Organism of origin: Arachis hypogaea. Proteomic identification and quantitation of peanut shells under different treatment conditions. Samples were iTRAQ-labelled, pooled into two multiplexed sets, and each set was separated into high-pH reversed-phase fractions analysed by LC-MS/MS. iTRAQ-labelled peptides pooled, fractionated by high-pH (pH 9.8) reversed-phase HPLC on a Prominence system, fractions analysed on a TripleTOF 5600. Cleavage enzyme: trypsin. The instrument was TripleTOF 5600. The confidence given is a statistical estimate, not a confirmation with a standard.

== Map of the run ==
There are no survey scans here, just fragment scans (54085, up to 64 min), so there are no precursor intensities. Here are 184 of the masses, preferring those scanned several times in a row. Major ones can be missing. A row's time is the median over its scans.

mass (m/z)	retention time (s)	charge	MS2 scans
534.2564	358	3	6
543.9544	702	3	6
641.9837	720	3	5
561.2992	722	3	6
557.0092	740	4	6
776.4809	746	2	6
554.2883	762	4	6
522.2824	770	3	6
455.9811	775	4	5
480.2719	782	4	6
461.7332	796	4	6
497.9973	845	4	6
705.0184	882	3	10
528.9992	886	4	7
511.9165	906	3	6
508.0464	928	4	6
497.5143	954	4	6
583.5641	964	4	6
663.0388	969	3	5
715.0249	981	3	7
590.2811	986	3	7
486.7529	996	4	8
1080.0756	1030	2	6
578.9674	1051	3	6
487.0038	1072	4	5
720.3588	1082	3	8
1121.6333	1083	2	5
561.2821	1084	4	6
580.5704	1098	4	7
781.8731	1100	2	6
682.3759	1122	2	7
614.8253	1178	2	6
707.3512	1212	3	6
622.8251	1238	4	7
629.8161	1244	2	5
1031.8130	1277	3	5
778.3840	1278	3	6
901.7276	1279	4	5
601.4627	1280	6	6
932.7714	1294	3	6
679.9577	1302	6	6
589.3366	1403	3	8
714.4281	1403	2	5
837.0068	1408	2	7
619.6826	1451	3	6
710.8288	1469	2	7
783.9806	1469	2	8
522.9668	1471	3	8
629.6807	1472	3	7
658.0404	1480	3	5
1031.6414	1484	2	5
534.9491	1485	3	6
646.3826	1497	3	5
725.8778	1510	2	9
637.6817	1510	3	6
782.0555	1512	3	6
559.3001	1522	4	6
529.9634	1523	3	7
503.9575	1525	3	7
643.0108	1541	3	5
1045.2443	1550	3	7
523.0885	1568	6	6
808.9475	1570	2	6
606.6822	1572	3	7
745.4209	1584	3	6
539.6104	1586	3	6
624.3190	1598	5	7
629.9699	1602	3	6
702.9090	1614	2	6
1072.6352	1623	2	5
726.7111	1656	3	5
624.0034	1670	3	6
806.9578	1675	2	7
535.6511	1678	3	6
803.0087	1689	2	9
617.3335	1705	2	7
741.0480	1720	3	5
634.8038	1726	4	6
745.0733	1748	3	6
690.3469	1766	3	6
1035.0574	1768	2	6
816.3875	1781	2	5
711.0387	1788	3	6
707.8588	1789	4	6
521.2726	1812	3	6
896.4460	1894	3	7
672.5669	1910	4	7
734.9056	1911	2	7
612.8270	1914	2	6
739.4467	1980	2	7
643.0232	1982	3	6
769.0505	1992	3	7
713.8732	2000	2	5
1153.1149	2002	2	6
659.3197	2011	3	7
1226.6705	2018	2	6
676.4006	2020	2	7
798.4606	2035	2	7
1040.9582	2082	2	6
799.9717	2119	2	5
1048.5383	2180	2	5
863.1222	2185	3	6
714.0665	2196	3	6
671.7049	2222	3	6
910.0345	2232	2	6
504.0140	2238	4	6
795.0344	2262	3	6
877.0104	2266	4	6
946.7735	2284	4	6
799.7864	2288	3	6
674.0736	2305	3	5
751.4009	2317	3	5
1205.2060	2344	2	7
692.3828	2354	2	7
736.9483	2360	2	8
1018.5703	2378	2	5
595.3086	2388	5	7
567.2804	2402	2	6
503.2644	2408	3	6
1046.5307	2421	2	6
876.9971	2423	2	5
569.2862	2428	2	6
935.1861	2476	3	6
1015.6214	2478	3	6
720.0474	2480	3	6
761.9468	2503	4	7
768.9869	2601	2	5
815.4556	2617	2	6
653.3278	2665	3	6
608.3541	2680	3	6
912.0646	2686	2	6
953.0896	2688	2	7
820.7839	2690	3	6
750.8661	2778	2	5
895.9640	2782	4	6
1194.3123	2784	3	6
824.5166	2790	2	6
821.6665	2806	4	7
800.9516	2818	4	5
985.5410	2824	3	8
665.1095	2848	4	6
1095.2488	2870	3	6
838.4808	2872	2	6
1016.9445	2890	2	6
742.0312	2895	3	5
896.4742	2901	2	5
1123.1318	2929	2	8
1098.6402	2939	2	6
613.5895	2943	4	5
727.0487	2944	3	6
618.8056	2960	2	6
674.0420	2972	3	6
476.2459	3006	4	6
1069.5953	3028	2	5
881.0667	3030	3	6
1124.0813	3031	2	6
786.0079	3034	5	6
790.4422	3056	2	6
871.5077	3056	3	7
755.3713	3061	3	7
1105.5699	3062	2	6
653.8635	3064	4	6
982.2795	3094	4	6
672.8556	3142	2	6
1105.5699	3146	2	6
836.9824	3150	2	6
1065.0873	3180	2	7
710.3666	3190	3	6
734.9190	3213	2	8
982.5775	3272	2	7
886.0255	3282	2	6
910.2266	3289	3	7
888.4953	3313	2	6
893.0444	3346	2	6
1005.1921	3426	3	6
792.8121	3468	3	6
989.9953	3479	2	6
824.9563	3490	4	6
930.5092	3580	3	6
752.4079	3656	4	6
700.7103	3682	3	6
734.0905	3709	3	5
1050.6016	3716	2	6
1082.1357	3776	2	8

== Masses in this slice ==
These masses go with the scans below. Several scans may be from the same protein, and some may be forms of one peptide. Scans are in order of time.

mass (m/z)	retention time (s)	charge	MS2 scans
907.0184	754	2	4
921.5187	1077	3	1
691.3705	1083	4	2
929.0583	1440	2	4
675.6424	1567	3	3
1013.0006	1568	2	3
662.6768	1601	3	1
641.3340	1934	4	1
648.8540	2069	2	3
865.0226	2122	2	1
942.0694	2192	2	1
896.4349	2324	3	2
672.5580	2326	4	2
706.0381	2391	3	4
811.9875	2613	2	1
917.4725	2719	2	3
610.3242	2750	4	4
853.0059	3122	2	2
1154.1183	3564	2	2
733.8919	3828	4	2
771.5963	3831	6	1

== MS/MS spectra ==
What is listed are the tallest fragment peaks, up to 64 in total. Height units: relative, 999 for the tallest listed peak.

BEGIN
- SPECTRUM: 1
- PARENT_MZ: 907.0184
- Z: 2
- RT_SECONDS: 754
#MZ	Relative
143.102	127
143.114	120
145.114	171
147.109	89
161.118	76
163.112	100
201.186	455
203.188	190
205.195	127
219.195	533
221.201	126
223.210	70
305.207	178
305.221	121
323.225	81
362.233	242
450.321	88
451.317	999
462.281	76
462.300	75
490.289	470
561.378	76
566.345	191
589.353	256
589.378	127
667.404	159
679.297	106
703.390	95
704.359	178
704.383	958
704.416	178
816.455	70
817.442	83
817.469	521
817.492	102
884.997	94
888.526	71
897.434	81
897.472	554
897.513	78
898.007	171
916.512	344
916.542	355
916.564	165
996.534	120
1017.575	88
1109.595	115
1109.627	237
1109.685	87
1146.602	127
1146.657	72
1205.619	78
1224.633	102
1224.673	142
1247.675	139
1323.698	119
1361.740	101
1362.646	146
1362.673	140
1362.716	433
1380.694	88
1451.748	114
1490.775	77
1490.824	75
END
Leading candidate: (itraq8)-GQVDLVTETDK(itraq8) (prob. 99%)
Peak labels:
362.23: b1
451.32: y1
462.30: a2
490.29: b2
566.35: y2
589.35: b3
667.40: y3
704.38: b4
817.47: b5
897.47: y5
898.01: prec-H2O(2+)
916.54: b6
996.53: y6
1017.58: b7
1109.63: y7
1224.67: y8
1247.68: b9
1362.72: b10

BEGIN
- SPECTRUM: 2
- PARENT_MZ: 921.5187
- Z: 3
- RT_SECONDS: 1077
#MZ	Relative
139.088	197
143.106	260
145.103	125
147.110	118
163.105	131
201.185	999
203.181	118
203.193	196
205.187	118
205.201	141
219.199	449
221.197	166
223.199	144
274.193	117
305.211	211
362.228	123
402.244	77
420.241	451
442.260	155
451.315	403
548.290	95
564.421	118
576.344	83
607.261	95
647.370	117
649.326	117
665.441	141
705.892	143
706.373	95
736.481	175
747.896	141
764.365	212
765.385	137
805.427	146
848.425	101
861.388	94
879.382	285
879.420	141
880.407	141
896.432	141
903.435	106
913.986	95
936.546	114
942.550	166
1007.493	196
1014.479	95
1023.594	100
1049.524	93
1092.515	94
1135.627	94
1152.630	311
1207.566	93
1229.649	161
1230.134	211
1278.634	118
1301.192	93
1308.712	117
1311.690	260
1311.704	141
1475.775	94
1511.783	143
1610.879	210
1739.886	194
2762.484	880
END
Leading candidate: (itraq8)-DQTDDK(itraq8)VTVESAEATLK(itraq8) (prob. 99%)
Peak labels:
274.19: y2-NH3(2+)
305.21: tag ion
420.24: b1
451.32: y1
548.29: b2
665.44: y3
705.89: b7(2+)
736.48: y4
747.90: b8-NH3(2+)
764.37: b4
861.39: b5-H2O
879.38: b5
913.99: b11(2+)
936.55: y6
942.55: y12(2+)
1023.59: y7
1049.52: b14(2+)
1135.63: y8-NH3
1152.63: y8
1311.70: b6
1511.78: b8
1610.88: b9
1739.89: b10
2762.48: prec

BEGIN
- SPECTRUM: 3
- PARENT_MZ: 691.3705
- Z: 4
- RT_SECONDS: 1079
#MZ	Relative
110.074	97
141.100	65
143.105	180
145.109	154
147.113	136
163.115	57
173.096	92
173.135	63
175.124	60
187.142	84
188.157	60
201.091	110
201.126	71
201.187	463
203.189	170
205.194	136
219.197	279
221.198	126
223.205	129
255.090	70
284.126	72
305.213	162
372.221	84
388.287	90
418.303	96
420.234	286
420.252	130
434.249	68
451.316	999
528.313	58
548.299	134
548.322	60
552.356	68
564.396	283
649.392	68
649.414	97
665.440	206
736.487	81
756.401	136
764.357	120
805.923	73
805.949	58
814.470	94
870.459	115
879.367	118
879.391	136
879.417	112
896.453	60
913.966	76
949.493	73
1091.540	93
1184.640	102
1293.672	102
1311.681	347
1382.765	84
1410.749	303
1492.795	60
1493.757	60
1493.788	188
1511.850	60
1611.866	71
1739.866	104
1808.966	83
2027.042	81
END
The same neutral mass as scan 2, at another charge and at about the same time. Shared peaks include scan 2's b2, b4, b5, b6, b11(2+), y1, y3 and y4.
Leading candidate: (itraq8)-DQTDDK(itraq8)VTVESAEATLK(itraq8) (prob. 99%)
Peak labels:
420.23: b1
451.32: y1
548.30: b2
564.40: y2
665.44: y3
736.49: y4
756.40: b8(2+)
764.36: b4
805.95: b9(2+)
870.46: b10(2+)
879.39: b5
913.97: b11(2+)
949.49: b12(2+)
1091.54: b15-NH3(2+)
1293.67: b6-H2O
1311.68: b6
1382.77: a7
1410.75: b7
1493.79: b8-H2O
1808.97: b11-H2O
2027.04: b13

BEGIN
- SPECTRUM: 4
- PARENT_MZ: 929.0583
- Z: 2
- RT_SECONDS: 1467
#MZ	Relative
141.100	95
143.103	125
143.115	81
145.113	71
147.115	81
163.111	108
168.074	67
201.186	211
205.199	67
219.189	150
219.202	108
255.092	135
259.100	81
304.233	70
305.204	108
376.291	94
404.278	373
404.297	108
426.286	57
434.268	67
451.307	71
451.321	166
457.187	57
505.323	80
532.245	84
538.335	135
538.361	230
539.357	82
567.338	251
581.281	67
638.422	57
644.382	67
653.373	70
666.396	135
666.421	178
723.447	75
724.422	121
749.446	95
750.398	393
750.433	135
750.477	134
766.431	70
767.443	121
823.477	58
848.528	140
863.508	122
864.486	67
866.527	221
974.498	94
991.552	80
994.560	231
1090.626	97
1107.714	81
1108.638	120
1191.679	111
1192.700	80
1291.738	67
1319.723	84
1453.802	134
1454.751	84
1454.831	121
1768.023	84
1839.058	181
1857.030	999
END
Leading candidate: (itraq8)-VYVTVQLPDSK(itraq8) (prob. 99%)
Peak labels:
376.29: a1
404.28: b1
451.32: y1
539.36: a2
567.34: b2
638.42: a3
653.37: y3
666.42: b3
749.45: b4-H2O
750.43: y4
767.44: b4
848.53: b5-H2O
863.51: y5
866.53: b5
991.55: y6
1090.63: y7
1191.68: y8
1319.72: b9
1453.80: y10

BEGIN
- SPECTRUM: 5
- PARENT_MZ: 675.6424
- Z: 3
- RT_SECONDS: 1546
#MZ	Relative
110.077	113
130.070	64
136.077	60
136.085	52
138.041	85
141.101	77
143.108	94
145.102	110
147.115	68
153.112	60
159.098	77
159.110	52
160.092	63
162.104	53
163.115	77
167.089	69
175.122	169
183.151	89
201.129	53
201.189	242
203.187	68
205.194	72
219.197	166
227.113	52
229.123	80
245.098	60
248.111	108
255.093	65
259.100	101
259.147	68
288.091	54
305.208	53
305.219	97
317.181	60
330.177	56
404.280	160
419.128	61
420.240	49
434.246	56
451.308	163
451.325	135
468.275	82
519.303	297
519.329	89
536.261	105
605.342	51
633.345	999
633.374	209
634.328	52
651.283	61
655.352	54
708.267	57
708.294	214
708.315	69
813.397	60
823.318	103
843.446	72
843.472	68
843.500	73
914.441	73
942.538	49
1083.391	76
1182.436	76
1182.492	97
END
Leading candidate: (itraq8)-VDNPIVEMDGDEMTR (prob. 99%)
Peak labels:
175.12: y1
305.21: tag ion
404.28: b1
519.30: b2
605.34: a3
633.35: b3
651.28: y5
708.29: y6
823.32: y7
843.50: b5
942.54: b6
1083.39: y9
1182.49: y10

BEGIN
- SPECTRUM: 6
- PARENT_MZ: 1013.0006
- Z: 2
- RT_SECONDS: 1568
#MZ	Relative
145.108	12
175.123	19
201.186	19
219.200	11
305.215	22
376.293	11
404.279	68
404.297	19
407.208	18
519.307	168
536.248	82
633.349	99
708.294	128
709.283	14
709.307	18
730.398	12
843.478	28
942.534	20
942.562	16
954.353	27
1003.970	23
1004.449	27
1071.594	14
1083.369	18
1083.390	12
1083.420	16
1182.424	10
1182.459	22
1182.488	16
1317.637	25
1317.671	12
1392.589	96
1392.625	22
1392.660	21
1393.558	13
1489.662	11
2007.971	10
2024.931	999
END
The same neutral mass as scan 5, at another charge and at about the same time. Shared peaks include that scan's b1, b2, b3, y6 and y10.
Leading candidate: (itraq8)-VDNPIVEMDGDEMTR (prob. 99%)
Peak labels:
376.29: a1
404.28: b1
407.21: y3
519.31: b2
536.25: y4
633.35: b3
708.29: y6
730.40: b4
843.48: b5
942.56: b6
954.35: y8
1003.97: prec-H2O(2+)
1004.45: prec-NH3(2+)
1071.59: b7
1083.42: y9
1182.49: y10
1317.67: b9
1392.63: y12

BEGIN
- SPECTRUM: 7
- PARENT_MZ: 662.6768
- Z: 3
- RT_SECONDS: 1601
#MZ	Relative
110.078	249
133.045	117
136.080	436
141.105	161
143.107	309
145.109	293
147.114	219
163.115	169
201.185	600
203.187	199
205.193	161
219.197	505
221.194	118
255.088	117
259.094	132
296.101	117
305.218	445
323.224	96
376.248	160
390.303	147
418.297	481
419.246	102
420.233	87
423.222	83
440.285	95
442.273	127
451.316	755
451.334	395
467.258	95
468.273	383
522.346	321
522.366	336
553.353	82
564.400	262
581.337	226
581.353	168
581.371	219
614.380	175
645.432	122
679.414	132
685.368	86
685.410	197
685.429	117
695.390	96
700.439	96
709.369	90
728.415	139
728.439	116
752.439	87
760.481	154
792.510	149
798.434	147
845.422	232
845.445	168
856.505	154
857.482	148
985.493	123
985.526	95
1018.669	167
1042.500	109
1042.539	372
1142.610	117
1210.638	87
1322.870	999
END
Leading candidate: (itraq8)-YLFQEGVC(cam)YAK(itraq8) (prob. 99%)
Peak labels:
423.22: y4(2+)
440.29: a1
451.32: y1
468.27: b1
522.35: y2
553.35: a2
581.35: b2
685.41: y3
700.44: a3
728.44: b3
845.45: y4
985.53: b5
1042.54: b6

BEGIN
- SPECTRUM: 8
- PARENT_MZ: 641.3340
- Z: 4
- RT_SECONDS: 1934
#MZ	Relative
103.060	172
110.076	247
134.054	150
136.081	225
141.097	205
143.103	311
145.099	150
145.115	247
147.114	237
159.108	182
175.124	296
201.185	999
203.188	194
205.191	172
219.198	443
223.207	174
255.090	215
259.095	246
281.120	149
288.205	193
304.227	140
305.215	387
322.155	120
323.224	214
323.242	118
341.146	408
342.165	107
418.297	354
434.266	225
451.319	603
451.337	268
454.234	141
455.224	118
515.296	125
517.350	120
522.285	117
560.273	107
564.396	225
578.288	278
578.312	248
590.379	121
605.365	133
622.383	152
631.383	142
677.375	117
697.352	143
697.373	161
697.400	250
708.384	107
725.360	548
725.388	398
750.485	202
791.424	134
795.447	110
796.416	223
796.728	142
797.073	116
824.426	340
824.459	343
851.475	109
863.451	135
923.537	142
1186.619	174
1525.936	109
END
Leading candidate: (itraq8)-ESGFVVPQDIPDHSWLK(itraq8) (prob. 85%)
Peak labels:
305.22: tag ion
434.27: b1
451.32: y1
564.40: y2
578.31: b3
725.39: b4
750.49: y3
824.46: b5
863.45: b13(2+)
923.54: b6

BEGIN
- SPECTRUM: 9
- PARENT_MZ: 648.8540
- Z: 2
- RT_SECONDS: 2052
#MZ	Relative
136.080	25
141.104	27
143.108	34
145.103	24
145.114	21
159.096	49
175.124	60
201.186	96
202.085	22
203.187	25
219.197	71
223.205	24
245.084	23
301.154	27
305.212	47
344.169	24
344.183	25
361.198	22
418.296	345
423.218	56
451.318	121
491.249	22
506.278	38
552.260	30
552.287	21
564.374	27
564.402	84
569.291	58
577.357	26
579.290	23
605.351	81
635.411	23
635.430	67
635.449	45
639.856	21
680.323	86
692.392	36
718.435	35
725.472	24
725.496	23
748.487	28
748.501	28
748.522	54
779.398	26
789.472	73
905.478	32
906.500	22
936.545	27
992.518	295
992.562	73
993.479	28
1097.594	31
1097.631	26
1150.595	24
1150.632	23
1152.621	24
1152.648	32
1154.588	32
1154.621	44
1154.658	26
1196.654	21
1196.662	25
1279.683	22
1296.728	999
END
Leading candidate: (itraq8)-SNVLAFWR (prob. 90%)
Peak labels:
305.21: tag ion
344.17: y2-NH3
361.20: y2
491.25: y3-NH3
506.28: b2
577.36: a3
579.29: y4
605.35: b3
639.86: prec-H2O(2+)
692.39: y5
718.44: b4
789.47: b5
905.48: y7
936.55: b6
1296.73: prec

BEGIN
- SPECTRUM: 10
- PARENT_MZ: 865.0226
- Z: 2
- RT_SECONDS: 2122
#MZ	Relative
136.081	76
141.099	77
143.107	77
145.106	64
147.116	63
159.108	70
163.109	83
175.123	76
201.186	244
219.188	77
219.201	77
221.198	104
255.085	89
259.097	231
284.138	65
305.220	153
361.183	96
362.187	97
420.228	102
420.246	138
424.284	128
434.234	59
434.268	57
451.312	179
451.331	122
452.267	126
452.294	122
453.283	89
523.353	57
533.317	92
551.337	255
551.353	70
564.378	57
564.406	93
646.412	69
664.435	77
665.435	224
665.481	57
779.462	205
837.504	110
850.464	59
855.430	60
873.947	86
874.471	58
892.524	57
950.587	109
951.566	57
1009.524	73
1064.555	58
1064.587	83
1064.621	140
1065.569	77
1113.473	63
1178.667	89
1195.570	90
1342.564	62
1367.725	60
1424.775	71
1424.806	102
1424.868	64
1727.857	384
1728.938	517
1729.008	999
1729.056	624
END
Leading candidate: (itraq8)-FVIDIGN(deam)TLK(itraq8) (prob. 95%)
Peak labels:
424.28: a1
451.31: y1
523.35: a2
533.32: y7(2+)
551.35: b2
564.41: y2
664.44: b3
779.46: b4
837.50: y5
950.59: y6
1064.59: b7

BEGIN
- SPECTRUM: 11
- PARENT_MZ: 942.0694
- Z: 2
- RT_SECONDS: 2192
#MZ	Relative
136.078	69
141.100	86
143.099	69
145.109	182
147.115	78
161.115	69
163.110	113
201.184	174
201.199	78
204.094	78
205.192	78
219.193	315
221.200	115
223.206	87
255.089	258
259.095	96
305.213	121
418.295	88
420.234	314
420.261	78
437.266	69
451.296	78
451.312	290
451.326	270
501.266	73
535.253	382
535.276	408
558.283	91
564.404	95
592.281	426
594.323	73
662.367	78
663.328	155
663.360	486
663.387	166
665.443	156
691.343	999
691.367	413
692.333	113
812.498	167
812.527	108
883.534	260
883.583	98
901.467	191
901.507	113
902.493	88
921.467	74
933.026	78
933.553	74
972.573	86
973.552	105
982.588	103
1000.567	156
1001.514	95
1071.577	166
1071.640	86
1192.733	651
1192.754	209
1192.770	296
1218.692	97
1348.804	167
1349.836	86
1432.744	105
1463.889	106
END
Leading candidate: (itraq8)-DDGVPLVAFTLK(itraq8) (prob. 99%)
Peak labels:
305.21: tag ion
420.23: b1
451.31: y1
535.28: b2
564.40: y2
592.28: b3
663.36: a4
665.44: y3
691.37: b4
812.53: y4
901.51: b6
933.55: prec-NH3(2+)
972.57: a7
1000.57: b7
1192.75: y8
1463.89: y11

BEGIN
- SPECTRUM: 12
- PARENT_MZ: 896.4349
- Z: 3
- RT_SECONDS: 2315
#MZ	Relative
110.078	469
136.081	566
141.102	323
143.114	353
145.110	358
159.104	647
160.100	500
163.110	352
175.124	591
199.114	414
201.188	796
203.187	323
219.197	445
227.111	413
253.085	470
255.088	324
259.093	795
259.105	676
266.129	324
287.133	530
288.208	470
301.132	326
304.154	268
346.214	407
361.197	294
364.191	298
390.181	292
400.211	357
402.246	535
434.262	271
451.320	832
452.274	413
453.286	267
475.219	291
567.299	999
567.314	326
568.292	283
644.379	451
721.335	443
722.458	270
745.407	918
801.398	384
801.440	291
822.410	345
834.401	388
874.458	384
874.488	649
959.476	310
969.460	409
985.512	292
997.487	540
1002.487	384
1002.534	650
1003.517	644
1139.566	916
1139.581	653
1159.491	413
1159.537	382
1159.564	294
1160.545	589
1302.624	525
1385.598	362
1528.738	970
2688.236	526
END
Leading candidate: (itraq8)-FDFSWGDPEYHQETLENLR (prob. 99%)
Peak labels:
288.21: y2
402.25: y3
452.27: b1
567.31: b2
644.38: y5
745.41: y6
801.40: b4
874.46: y7
969.46: b5-H2O
985.51: y8-NH3
1002.53: y8
1139.58: y9
1159.54: b7
1302.62: y10
1528.74: y12

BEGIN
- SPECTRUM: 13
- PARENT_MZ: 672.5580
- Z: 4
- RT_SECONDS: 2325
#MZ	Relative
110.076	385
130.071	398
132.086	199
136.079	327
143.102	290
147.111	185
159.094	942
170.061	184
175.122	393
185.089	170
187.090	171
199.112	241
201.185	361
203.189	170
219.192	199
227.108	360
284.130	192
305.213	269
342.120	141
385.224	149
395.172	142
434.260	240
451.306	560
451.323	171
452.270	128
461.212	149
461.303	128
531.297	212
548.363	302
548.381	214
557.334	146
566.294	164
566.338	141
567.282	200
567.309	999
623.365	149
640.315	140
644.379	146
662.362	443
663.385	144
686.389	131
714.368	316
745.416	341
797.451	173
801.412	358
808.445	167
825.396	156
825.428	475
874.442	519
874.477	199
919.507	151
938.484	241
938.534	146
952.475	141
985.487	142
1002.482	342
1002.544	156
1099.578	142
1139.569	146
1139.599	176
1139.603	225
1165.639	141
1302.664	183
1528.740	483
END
The same neutral mass as scan 12, in a different charge state and at about the same time. Recurring here: scan 12's b2, b4, y5, y6, y7, y9 and y12.
Leading candidate: (itraq8)-FDFSWGDPEYHQETLENLR (prob. 99%)
Peak labels:
159.09: imm W
175.12: y1
305.21: tag ion
385.22: y3-NH3
395.17: internal-HQE
531.30: y4
567.31: b2
644.38: y5
686.39: a3
714.37: b3
745.42: y6
801.41: b4
874.48: y7
985.49: y8-NH3
1139.57: y9
1302.66: y10
1528.74: y12

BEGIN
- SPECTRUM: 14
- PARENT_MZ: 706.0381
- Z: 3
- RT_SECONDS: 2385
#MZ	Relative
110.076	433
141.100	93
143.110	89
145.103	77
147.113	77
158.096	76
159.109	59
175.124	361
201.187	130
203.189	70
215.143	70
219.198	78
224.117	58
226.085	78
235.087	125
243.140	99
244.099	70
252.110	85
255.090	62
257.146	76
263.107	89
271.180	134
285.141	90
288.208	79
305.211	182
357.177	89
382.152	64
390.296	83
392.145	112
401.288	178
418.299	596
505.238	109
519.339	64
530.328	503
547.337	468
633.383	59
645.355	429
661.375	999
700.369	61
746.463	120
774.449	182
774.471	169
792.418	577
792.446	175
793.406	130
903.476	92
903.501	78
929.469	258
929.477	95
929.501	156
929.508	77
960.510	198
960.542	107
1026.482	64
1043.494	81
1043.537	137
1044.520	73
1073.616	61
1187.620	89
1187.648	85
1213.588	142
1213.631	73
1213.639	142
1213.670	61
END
Leading candidate: (itraq8)-IENIEGLNHFDEILR (prob. 99%)
Peak labels:
252.11: internal-NH
271.18: y2-NH3
288.21: y2
305.21: tag ion
357.18: internal-ENI
390.30: a1
392.15: internal-FDE
401.29: y3
418.30: b1
519.34: a2
530.33: y4
547.34: b2
633.38: a3
645.36: y5
661.38: b3
700.37: prec-NH3(3+)
774.47: b4
792.42: y6
903.50: b5
929.48: y7
960.54: b6
1026.48: y8-NH3
1043.54: y8
1073.62: b7
1187.65: b8
1213.63: y10

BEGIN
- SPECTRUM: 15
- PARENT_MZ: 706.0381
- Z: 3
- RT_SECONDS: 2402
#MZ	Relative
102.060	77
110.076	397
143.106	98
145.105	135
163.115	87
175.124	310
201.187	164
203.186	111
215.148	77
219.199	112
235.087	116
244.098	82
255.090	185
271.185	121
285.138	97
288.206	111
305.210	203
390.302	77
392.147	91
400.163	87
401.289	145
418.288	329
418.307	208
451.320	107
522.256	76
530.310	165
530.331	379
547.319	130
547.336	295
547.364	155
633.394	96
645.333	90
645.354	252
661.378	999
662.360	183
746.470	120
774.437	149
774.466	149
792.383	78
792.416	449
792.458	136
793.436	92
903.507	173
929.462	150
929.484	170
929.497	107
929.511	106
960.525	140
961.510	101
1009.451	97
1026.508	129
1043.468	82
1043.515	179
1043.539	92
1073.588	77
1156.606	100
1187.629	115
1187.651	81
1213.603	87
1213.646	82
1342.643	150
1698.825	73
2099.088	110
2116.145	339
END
Same precursor as scan 14 and at about the same time. The peaks in common include scan 14's y2, y3, y4, y5, y6, y7, y8 and y10.
Leading candidate: (itraq8)-IENIEGLNHFDEILR (prob. 99%)
Peak labels:
288.21: y2
305.21: tag ion
390.30: a1
392.15: internal-FDE
400.16: internal-HFD
401.29: y3
530.33: y4
547.34: b2
633.39: a3
645.35: y5
661.38: b3
746.47: a4
774.47: b4
792.42: y6
903.51: b5
929.48: y7
960.53: b6
1026.51: y8-NH3
1043.52: y8
1156.61: y9
1187.65: b8
1213.65: y10
1698.83: y14

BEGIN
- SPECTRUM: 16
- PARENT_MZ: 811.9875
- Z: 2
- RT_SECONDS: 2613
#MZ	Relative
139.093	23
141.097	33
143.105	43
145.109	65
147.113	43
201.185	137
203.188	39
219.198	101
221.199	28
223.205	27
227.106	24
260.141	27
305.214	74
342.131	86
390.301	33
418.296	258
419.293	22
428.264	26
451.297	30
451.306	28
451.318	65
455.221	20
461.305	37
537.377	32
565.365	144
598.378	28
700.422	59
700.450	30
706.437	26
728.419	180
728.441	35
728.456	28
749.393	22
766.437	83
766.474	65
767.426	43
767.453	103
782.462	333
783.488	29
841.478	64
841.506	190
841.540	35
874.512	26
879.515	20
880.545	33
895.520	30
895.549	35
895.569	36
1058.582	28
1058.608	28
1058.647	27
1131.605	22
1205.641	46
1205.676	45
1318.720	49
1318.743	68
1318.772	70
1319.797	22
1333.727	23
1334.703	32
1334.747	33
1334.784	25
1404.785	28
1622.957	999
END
Leading candidate: (itraq8)-LFYIPSFK(itraq8) (prob. 99%)
Peak labels:
390.30: a1
418.30: b1
451.32: y1
537.38: a2
565.37: b2
598.38: y2
700.42: a3
728.42: b3
782.46: y4
841.51: b4
895.55: y5
1058.61: y6
1205.68: y7
1622.96: prec

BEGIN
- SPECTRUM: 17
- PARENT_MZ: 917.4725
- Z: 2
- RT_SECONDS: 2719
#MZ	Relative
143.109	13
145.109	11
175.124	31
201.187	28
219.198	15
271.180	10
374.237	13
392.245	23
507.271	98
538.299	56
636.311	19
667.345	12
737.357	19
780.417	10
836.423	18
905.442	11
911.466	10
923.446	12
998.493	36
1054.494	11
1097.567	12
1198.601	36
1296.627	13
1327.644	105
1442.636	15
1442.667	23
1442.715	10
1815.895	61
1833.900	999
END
Leading candidate: (itraq8)-SDETVSMIESYLR (prob. 99%)
Peak labels:
271.18: y2-NH3
392.25: b1
507.27: b2
538.30: y4
636.31: b3
667.35: y5
737.36: b4
780.42: y6
836.42: b5
905.44: b6-H2O
911.47: y7
923.45: b6
998.49: y8
1054.49: b7
1097.57: y9
1198.60: y10
1296.63: b9
1327.64: y11
1442.67: y12

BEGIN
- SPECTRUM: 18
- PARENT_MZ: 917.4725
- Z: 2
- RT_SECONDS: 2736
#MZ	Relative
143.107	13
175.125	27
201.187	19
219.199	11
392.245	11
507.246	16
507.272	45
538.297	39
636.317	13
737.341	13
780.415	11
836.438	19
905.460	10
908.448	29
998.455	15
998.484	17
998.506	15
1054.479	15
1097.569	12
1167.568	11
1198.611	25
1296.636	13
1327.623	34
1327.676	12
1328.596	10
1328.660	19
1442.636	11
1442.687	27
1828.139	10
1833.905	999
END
The same precursor as scan 17 and at about the same time. The peaks in common include scan 17's b5, b9, y4, y6, y8, y9, y10 and y12.
Leading candidate: (itraq8)-SDETVSMIESYLR (prob. 99%)
Peak labels:
392.25: b1
507.27: b2
538.30: y4
636.32: b3
780.42: y6
836.44: b5
905.46: b6-H2O
908.45: prec-H2O(2+)
998.51: y8
1097.57: y9
1167.57: b8
1198.61: y10
1296.64: b9
1327.68: y11
1442.69: y12

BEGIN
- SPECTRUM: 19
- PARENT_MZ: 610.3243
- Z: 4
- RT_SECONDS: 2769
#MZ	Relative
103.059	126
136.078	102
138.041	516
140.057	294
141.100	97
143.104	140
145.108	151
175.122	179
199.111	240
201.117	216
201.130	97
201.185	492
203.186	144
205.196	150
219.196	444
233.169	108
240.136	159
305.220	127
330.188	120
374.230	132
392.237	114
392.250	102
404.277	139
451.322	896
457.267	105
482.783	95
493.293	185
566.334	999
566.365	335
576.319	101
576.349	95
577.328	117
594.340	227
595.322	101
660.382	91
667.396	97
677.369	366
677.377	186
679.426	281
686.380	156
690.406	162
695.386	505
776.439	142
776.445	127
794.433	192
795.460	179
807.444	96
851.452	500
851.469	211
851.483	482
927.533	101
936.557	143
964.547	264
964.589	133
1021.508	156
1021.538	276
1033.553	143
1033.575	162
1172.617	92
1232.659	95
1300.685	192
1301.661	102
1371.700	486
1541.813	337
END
Leading candidate: (itraq8)-YPTANIYFPELC(cam)DVK(itraq8) (prob. 90%)
Peak labels:
136.08: imm Y
451.32: y1
794.43: y10(2+)
807.44: y4-H2O
851.45: b5
936.56: a6
964.55: b6
1371.70: b9

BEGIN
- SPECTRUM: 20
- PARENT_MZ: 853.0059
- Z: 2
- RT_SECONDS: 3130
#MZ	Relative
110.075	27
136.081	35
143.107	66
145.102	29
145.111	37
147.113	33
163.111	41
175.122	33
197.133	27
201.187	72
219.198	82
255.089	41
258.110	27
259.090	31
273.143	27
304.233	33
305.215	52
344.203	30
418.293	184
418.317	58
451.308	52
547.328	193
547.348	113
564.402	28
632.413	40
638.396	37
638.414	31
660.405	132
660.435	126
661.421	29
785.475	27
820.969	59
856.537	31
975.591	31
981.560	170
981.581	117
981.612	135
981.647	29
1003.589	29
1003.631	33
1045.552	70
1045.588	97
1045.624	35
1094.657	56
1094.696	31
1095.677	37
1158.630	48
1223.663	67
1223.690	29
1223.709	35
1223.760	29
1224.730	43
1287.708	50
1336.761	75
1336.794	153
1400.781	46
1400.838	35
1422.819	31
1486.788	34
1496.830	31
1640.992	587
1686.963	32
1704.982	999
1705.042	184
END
Leading candidate: (itraq8)-LELPVFPLIM(ox)GR (prob. 90%)
Peak labels:
175.12: y1
305.22: tag ion
418.29: b1
547.35: b2
660.44: b3
785.48: y7-CH4SO
856.54: b5
1003.63: b6
1045.59: y9
1287.71: y11

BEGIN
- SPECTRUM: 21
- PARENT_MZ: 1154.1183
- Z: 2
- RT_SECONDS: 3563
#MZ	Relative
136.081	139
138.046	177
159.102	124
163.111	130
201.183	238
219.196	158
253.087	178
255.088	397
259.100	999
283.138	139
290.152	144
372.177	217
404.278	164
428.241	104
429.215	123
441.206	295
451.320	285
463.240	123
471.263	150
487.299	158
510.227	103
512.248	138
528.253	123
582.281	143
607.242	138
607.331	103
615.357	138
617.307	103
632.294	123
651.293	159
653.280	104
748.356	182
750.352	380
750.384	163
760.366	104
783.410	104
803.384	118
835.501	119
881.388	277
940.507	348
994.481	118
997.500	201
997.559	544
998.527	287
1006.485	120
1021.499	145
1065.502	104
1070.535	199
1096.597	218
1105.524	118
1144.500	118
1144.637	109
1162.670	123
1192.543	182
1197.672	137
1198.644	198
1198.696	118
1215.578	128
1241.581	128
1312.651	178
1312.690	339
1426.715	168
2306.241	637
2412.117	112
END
Leading candidate: (itraq8)-LC(cam)AVMLDTVGPEVQVVNR via the M+3 peak (prob. 75%)
Peak labels:
487.30: y4
615.36: y5
940.51: y8
997.56: y9
1096.60: y10
1197.67: y11
1312.69: y12

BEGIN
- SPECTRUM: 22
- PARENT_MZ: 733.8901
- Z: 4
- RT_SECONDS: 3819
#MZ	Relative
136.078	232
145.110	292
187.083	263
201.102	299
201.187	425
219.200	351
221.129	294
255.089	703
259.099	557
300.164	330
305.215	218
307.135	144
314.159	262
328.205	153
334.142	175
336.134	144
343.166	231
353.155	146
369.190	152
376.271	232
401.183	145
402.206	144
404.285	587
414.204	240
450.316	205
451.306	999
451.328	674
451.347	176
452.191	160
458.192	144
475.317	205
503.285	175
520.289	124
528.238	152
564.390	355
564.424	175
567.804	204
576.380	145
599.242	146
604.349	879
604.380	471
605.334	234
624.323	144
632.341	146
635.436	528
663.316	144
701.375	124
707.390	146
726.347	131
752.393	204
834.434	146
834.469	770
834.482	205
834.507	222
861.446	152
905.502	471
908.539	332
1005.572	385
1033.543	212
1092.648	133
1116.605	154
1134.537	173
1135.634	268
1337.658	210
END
Leading candidate: (itraq8)-VAEMVAQTFGEILFSPGSEALK(itraq8) (prob. 90%)
Peak labels:
404.29: b1
475.32: b2
503.29: internal-EILF
604.35: b3
635.44: y3
834.47: b5
834.48: y5-NH3
905.50: b6
908.54: y6
1005.57: y7
1116.61: b8-H2O

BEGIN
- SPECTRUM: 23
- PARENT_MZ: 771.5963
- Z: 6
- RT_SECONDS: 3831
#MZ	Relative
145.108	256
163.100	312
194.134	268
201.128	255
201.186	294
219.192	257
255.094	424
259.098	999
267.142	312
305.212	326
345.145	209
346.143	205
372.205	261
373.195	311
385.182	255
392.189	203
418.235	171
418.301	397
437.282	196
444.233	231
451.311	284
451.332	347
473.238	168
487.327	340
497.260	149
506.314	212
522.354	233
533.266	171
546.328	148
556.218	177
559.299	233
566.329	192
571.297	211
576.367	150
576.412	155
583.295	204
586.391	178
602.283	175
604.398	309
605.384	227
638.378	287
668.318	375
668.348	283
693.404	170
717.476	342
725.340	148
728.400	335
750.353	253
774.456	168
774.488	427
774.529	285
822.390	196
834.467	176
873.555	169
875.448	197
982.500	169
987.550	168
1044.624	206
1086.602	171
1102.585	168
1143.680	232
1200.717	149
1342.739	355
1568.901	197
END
Leading candidate: (itraq8)-ISVIGVGNVGMAIAQTILTQDLTDELVLIDNK(itraq8)DDK(itraq8) (prob. 90%)
Peak labels:
305.21: tag ion
418.30: b1
451.31: y1
487.33: b2-H2O
576.41: a3
586.39: b3-H2O
604.40: b3
717.48: b4
728.40: y7(2+)
774.49: b5
873.56: b6
1044.62: b8
1143.68: b9
1200.72: b10
1342.74: y6
1568.90: y8

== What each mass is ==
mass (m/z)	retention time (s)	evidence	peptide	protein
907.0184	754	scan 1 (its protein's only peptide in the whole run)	(itraq8)-GQVDLVTETDK(itraq8)	inositol-phosphate phosphatase (A0A445DJC2) (rests on one peptide)
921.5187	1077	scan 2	(itraq8)-DQTDDK(itraq8)VTVESAEATLK(itraq8)	Isocitrate dehydrogenase [NADP] (A0A444YCA5)
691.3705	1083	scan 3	(itraq8)-DQTDDK(itraq8)VTVESAEATLK(itraq8)	Isocitrate dehydrogenase [NADP] (A0A444YCA5)
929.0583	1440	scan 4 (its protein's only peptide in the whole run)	(itraq8)-VYVTVQLPDSK(itraq8)	Co-chaperone protein p23 (A0A445CMF2) (rests on one peptide)
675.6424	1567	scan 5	(itraq8)-VDNPIVEMDGDEMTR	Isocitrate dehydrogenase [NADP] (A0A444YCA5)
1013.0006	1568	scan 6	(itraq8)-VDNPIVEMDGDEMTR	Isocitrate dehydrogenase [NADP] (A0A444YCA5)
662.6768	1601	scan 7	(itraq8)-YLFQEGVC(cam)YAK(itraq8)	Plectin/eS10 N-terminal domain-containing protein (A0A445DU58)
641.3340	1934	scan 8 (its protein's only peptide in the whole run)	(itraq8)-ESGFVVPQDIPDHSWLK(itraq8)	BUD13 homolog (A0A444XA55) (rests on one peptide)
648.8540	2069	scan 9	(itraq8)-SNVLAFWR	glycine--tRNA ligase (A0A445D9W9)
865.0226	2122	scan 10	(itraq8)-FVIDIGN(deam)TLK(itraq8)	mannitol dehydrogenase (A0A444WW01)
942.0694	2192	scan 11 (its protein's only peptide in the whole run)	(itraq8)-DDGVPLVAFTLK(itraq8)	Glutamate decarboxylase (A0A445DQ85) (rests on one peptide)
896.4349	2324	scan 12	(itraq8)-FDFSWGDPEYHQETLENLR	Pyruvate kinase (A0A444XSJ2)
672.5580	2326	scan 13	(itraq8)-FDFSWGDPEYHQETLENLR	Pyruvate kinase (A0A444XSJ2)
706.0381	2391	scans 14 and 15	(itraq8)-IENIEGLNHFDEILR	Pyruvate kinase (A0A444XSJ2)
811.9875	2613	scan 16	(itraq8)-LFYIPSFK(itraq8)	glycine--tRNA ligase (A0A445D9W9)
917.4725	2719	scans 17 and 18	(itraq8)-SDETVSMIESYLR	Aconitate hydratase (A0A444WUR2)
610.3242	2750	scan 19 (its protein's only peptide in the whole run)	(itraq8)-YPTANIYFPELC(cam)DVK(itraq8)	BED-type domain-containing protein (A0A444YEX0) (rests on one peptide)
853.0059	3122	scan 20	(itraq8)-LELPVFPLIM(ox)GR	mannitol dehydrogenase (A0A444WW01)
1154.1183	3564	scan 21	(itraq8)-LC(cam)AVMLDTVGPEVQVVNR via the M+3 peak (uncertain)	Pyruvate kinase (A0A444XSJ2), if the peptide is right
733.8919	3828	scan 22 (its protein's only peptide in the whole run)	(itraq8)-VAEMVAQTFGEILFSPGSEALK(itraq8)	Phosphoinositide phospholipase C (A0A444YDD7) (rests on one peptide)
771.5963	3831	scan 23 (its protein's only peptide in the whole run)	(itraq8)-ISVIGVGNVGMAIAQTILTQDLTDELVLIDNK(itraq8)DDK(itraq8)	L-lactate dehydrogenase (A0A445ERK3) (rests on one peptide)

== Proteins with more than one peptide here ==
- Scans 2, 3, 5 and 6: 2 peptides of Isocitrate dehydrogenase [NADP] (Ahy_A07g032256, A0A444YCA5). These scans cover residues 8-22 and 52-68 of its 411 residues.
- Scans 9 and 16: 2 peptides of glycine--tRNA ligase (Ahy_A04g017085, A0A445D9W9). These scans cover residues 122-129 and 149-156 of its 469 residues.
- Scans 10 and 20: 2 peptides of mannitol dehydrogenase (Ahy_Scaffold1g107482, A0A444WW01). These scans cover residues 284-295 and 349-358 of its 361 residues.
- Scans 12, 13, 14 and 15: 2 peptides of Pyruvate kinase (Ahy_B09g098675, A0A444XSJ2). These scans cover residues 73-91 and 270-284 of its 540 residues. Scan 21 may belong here too.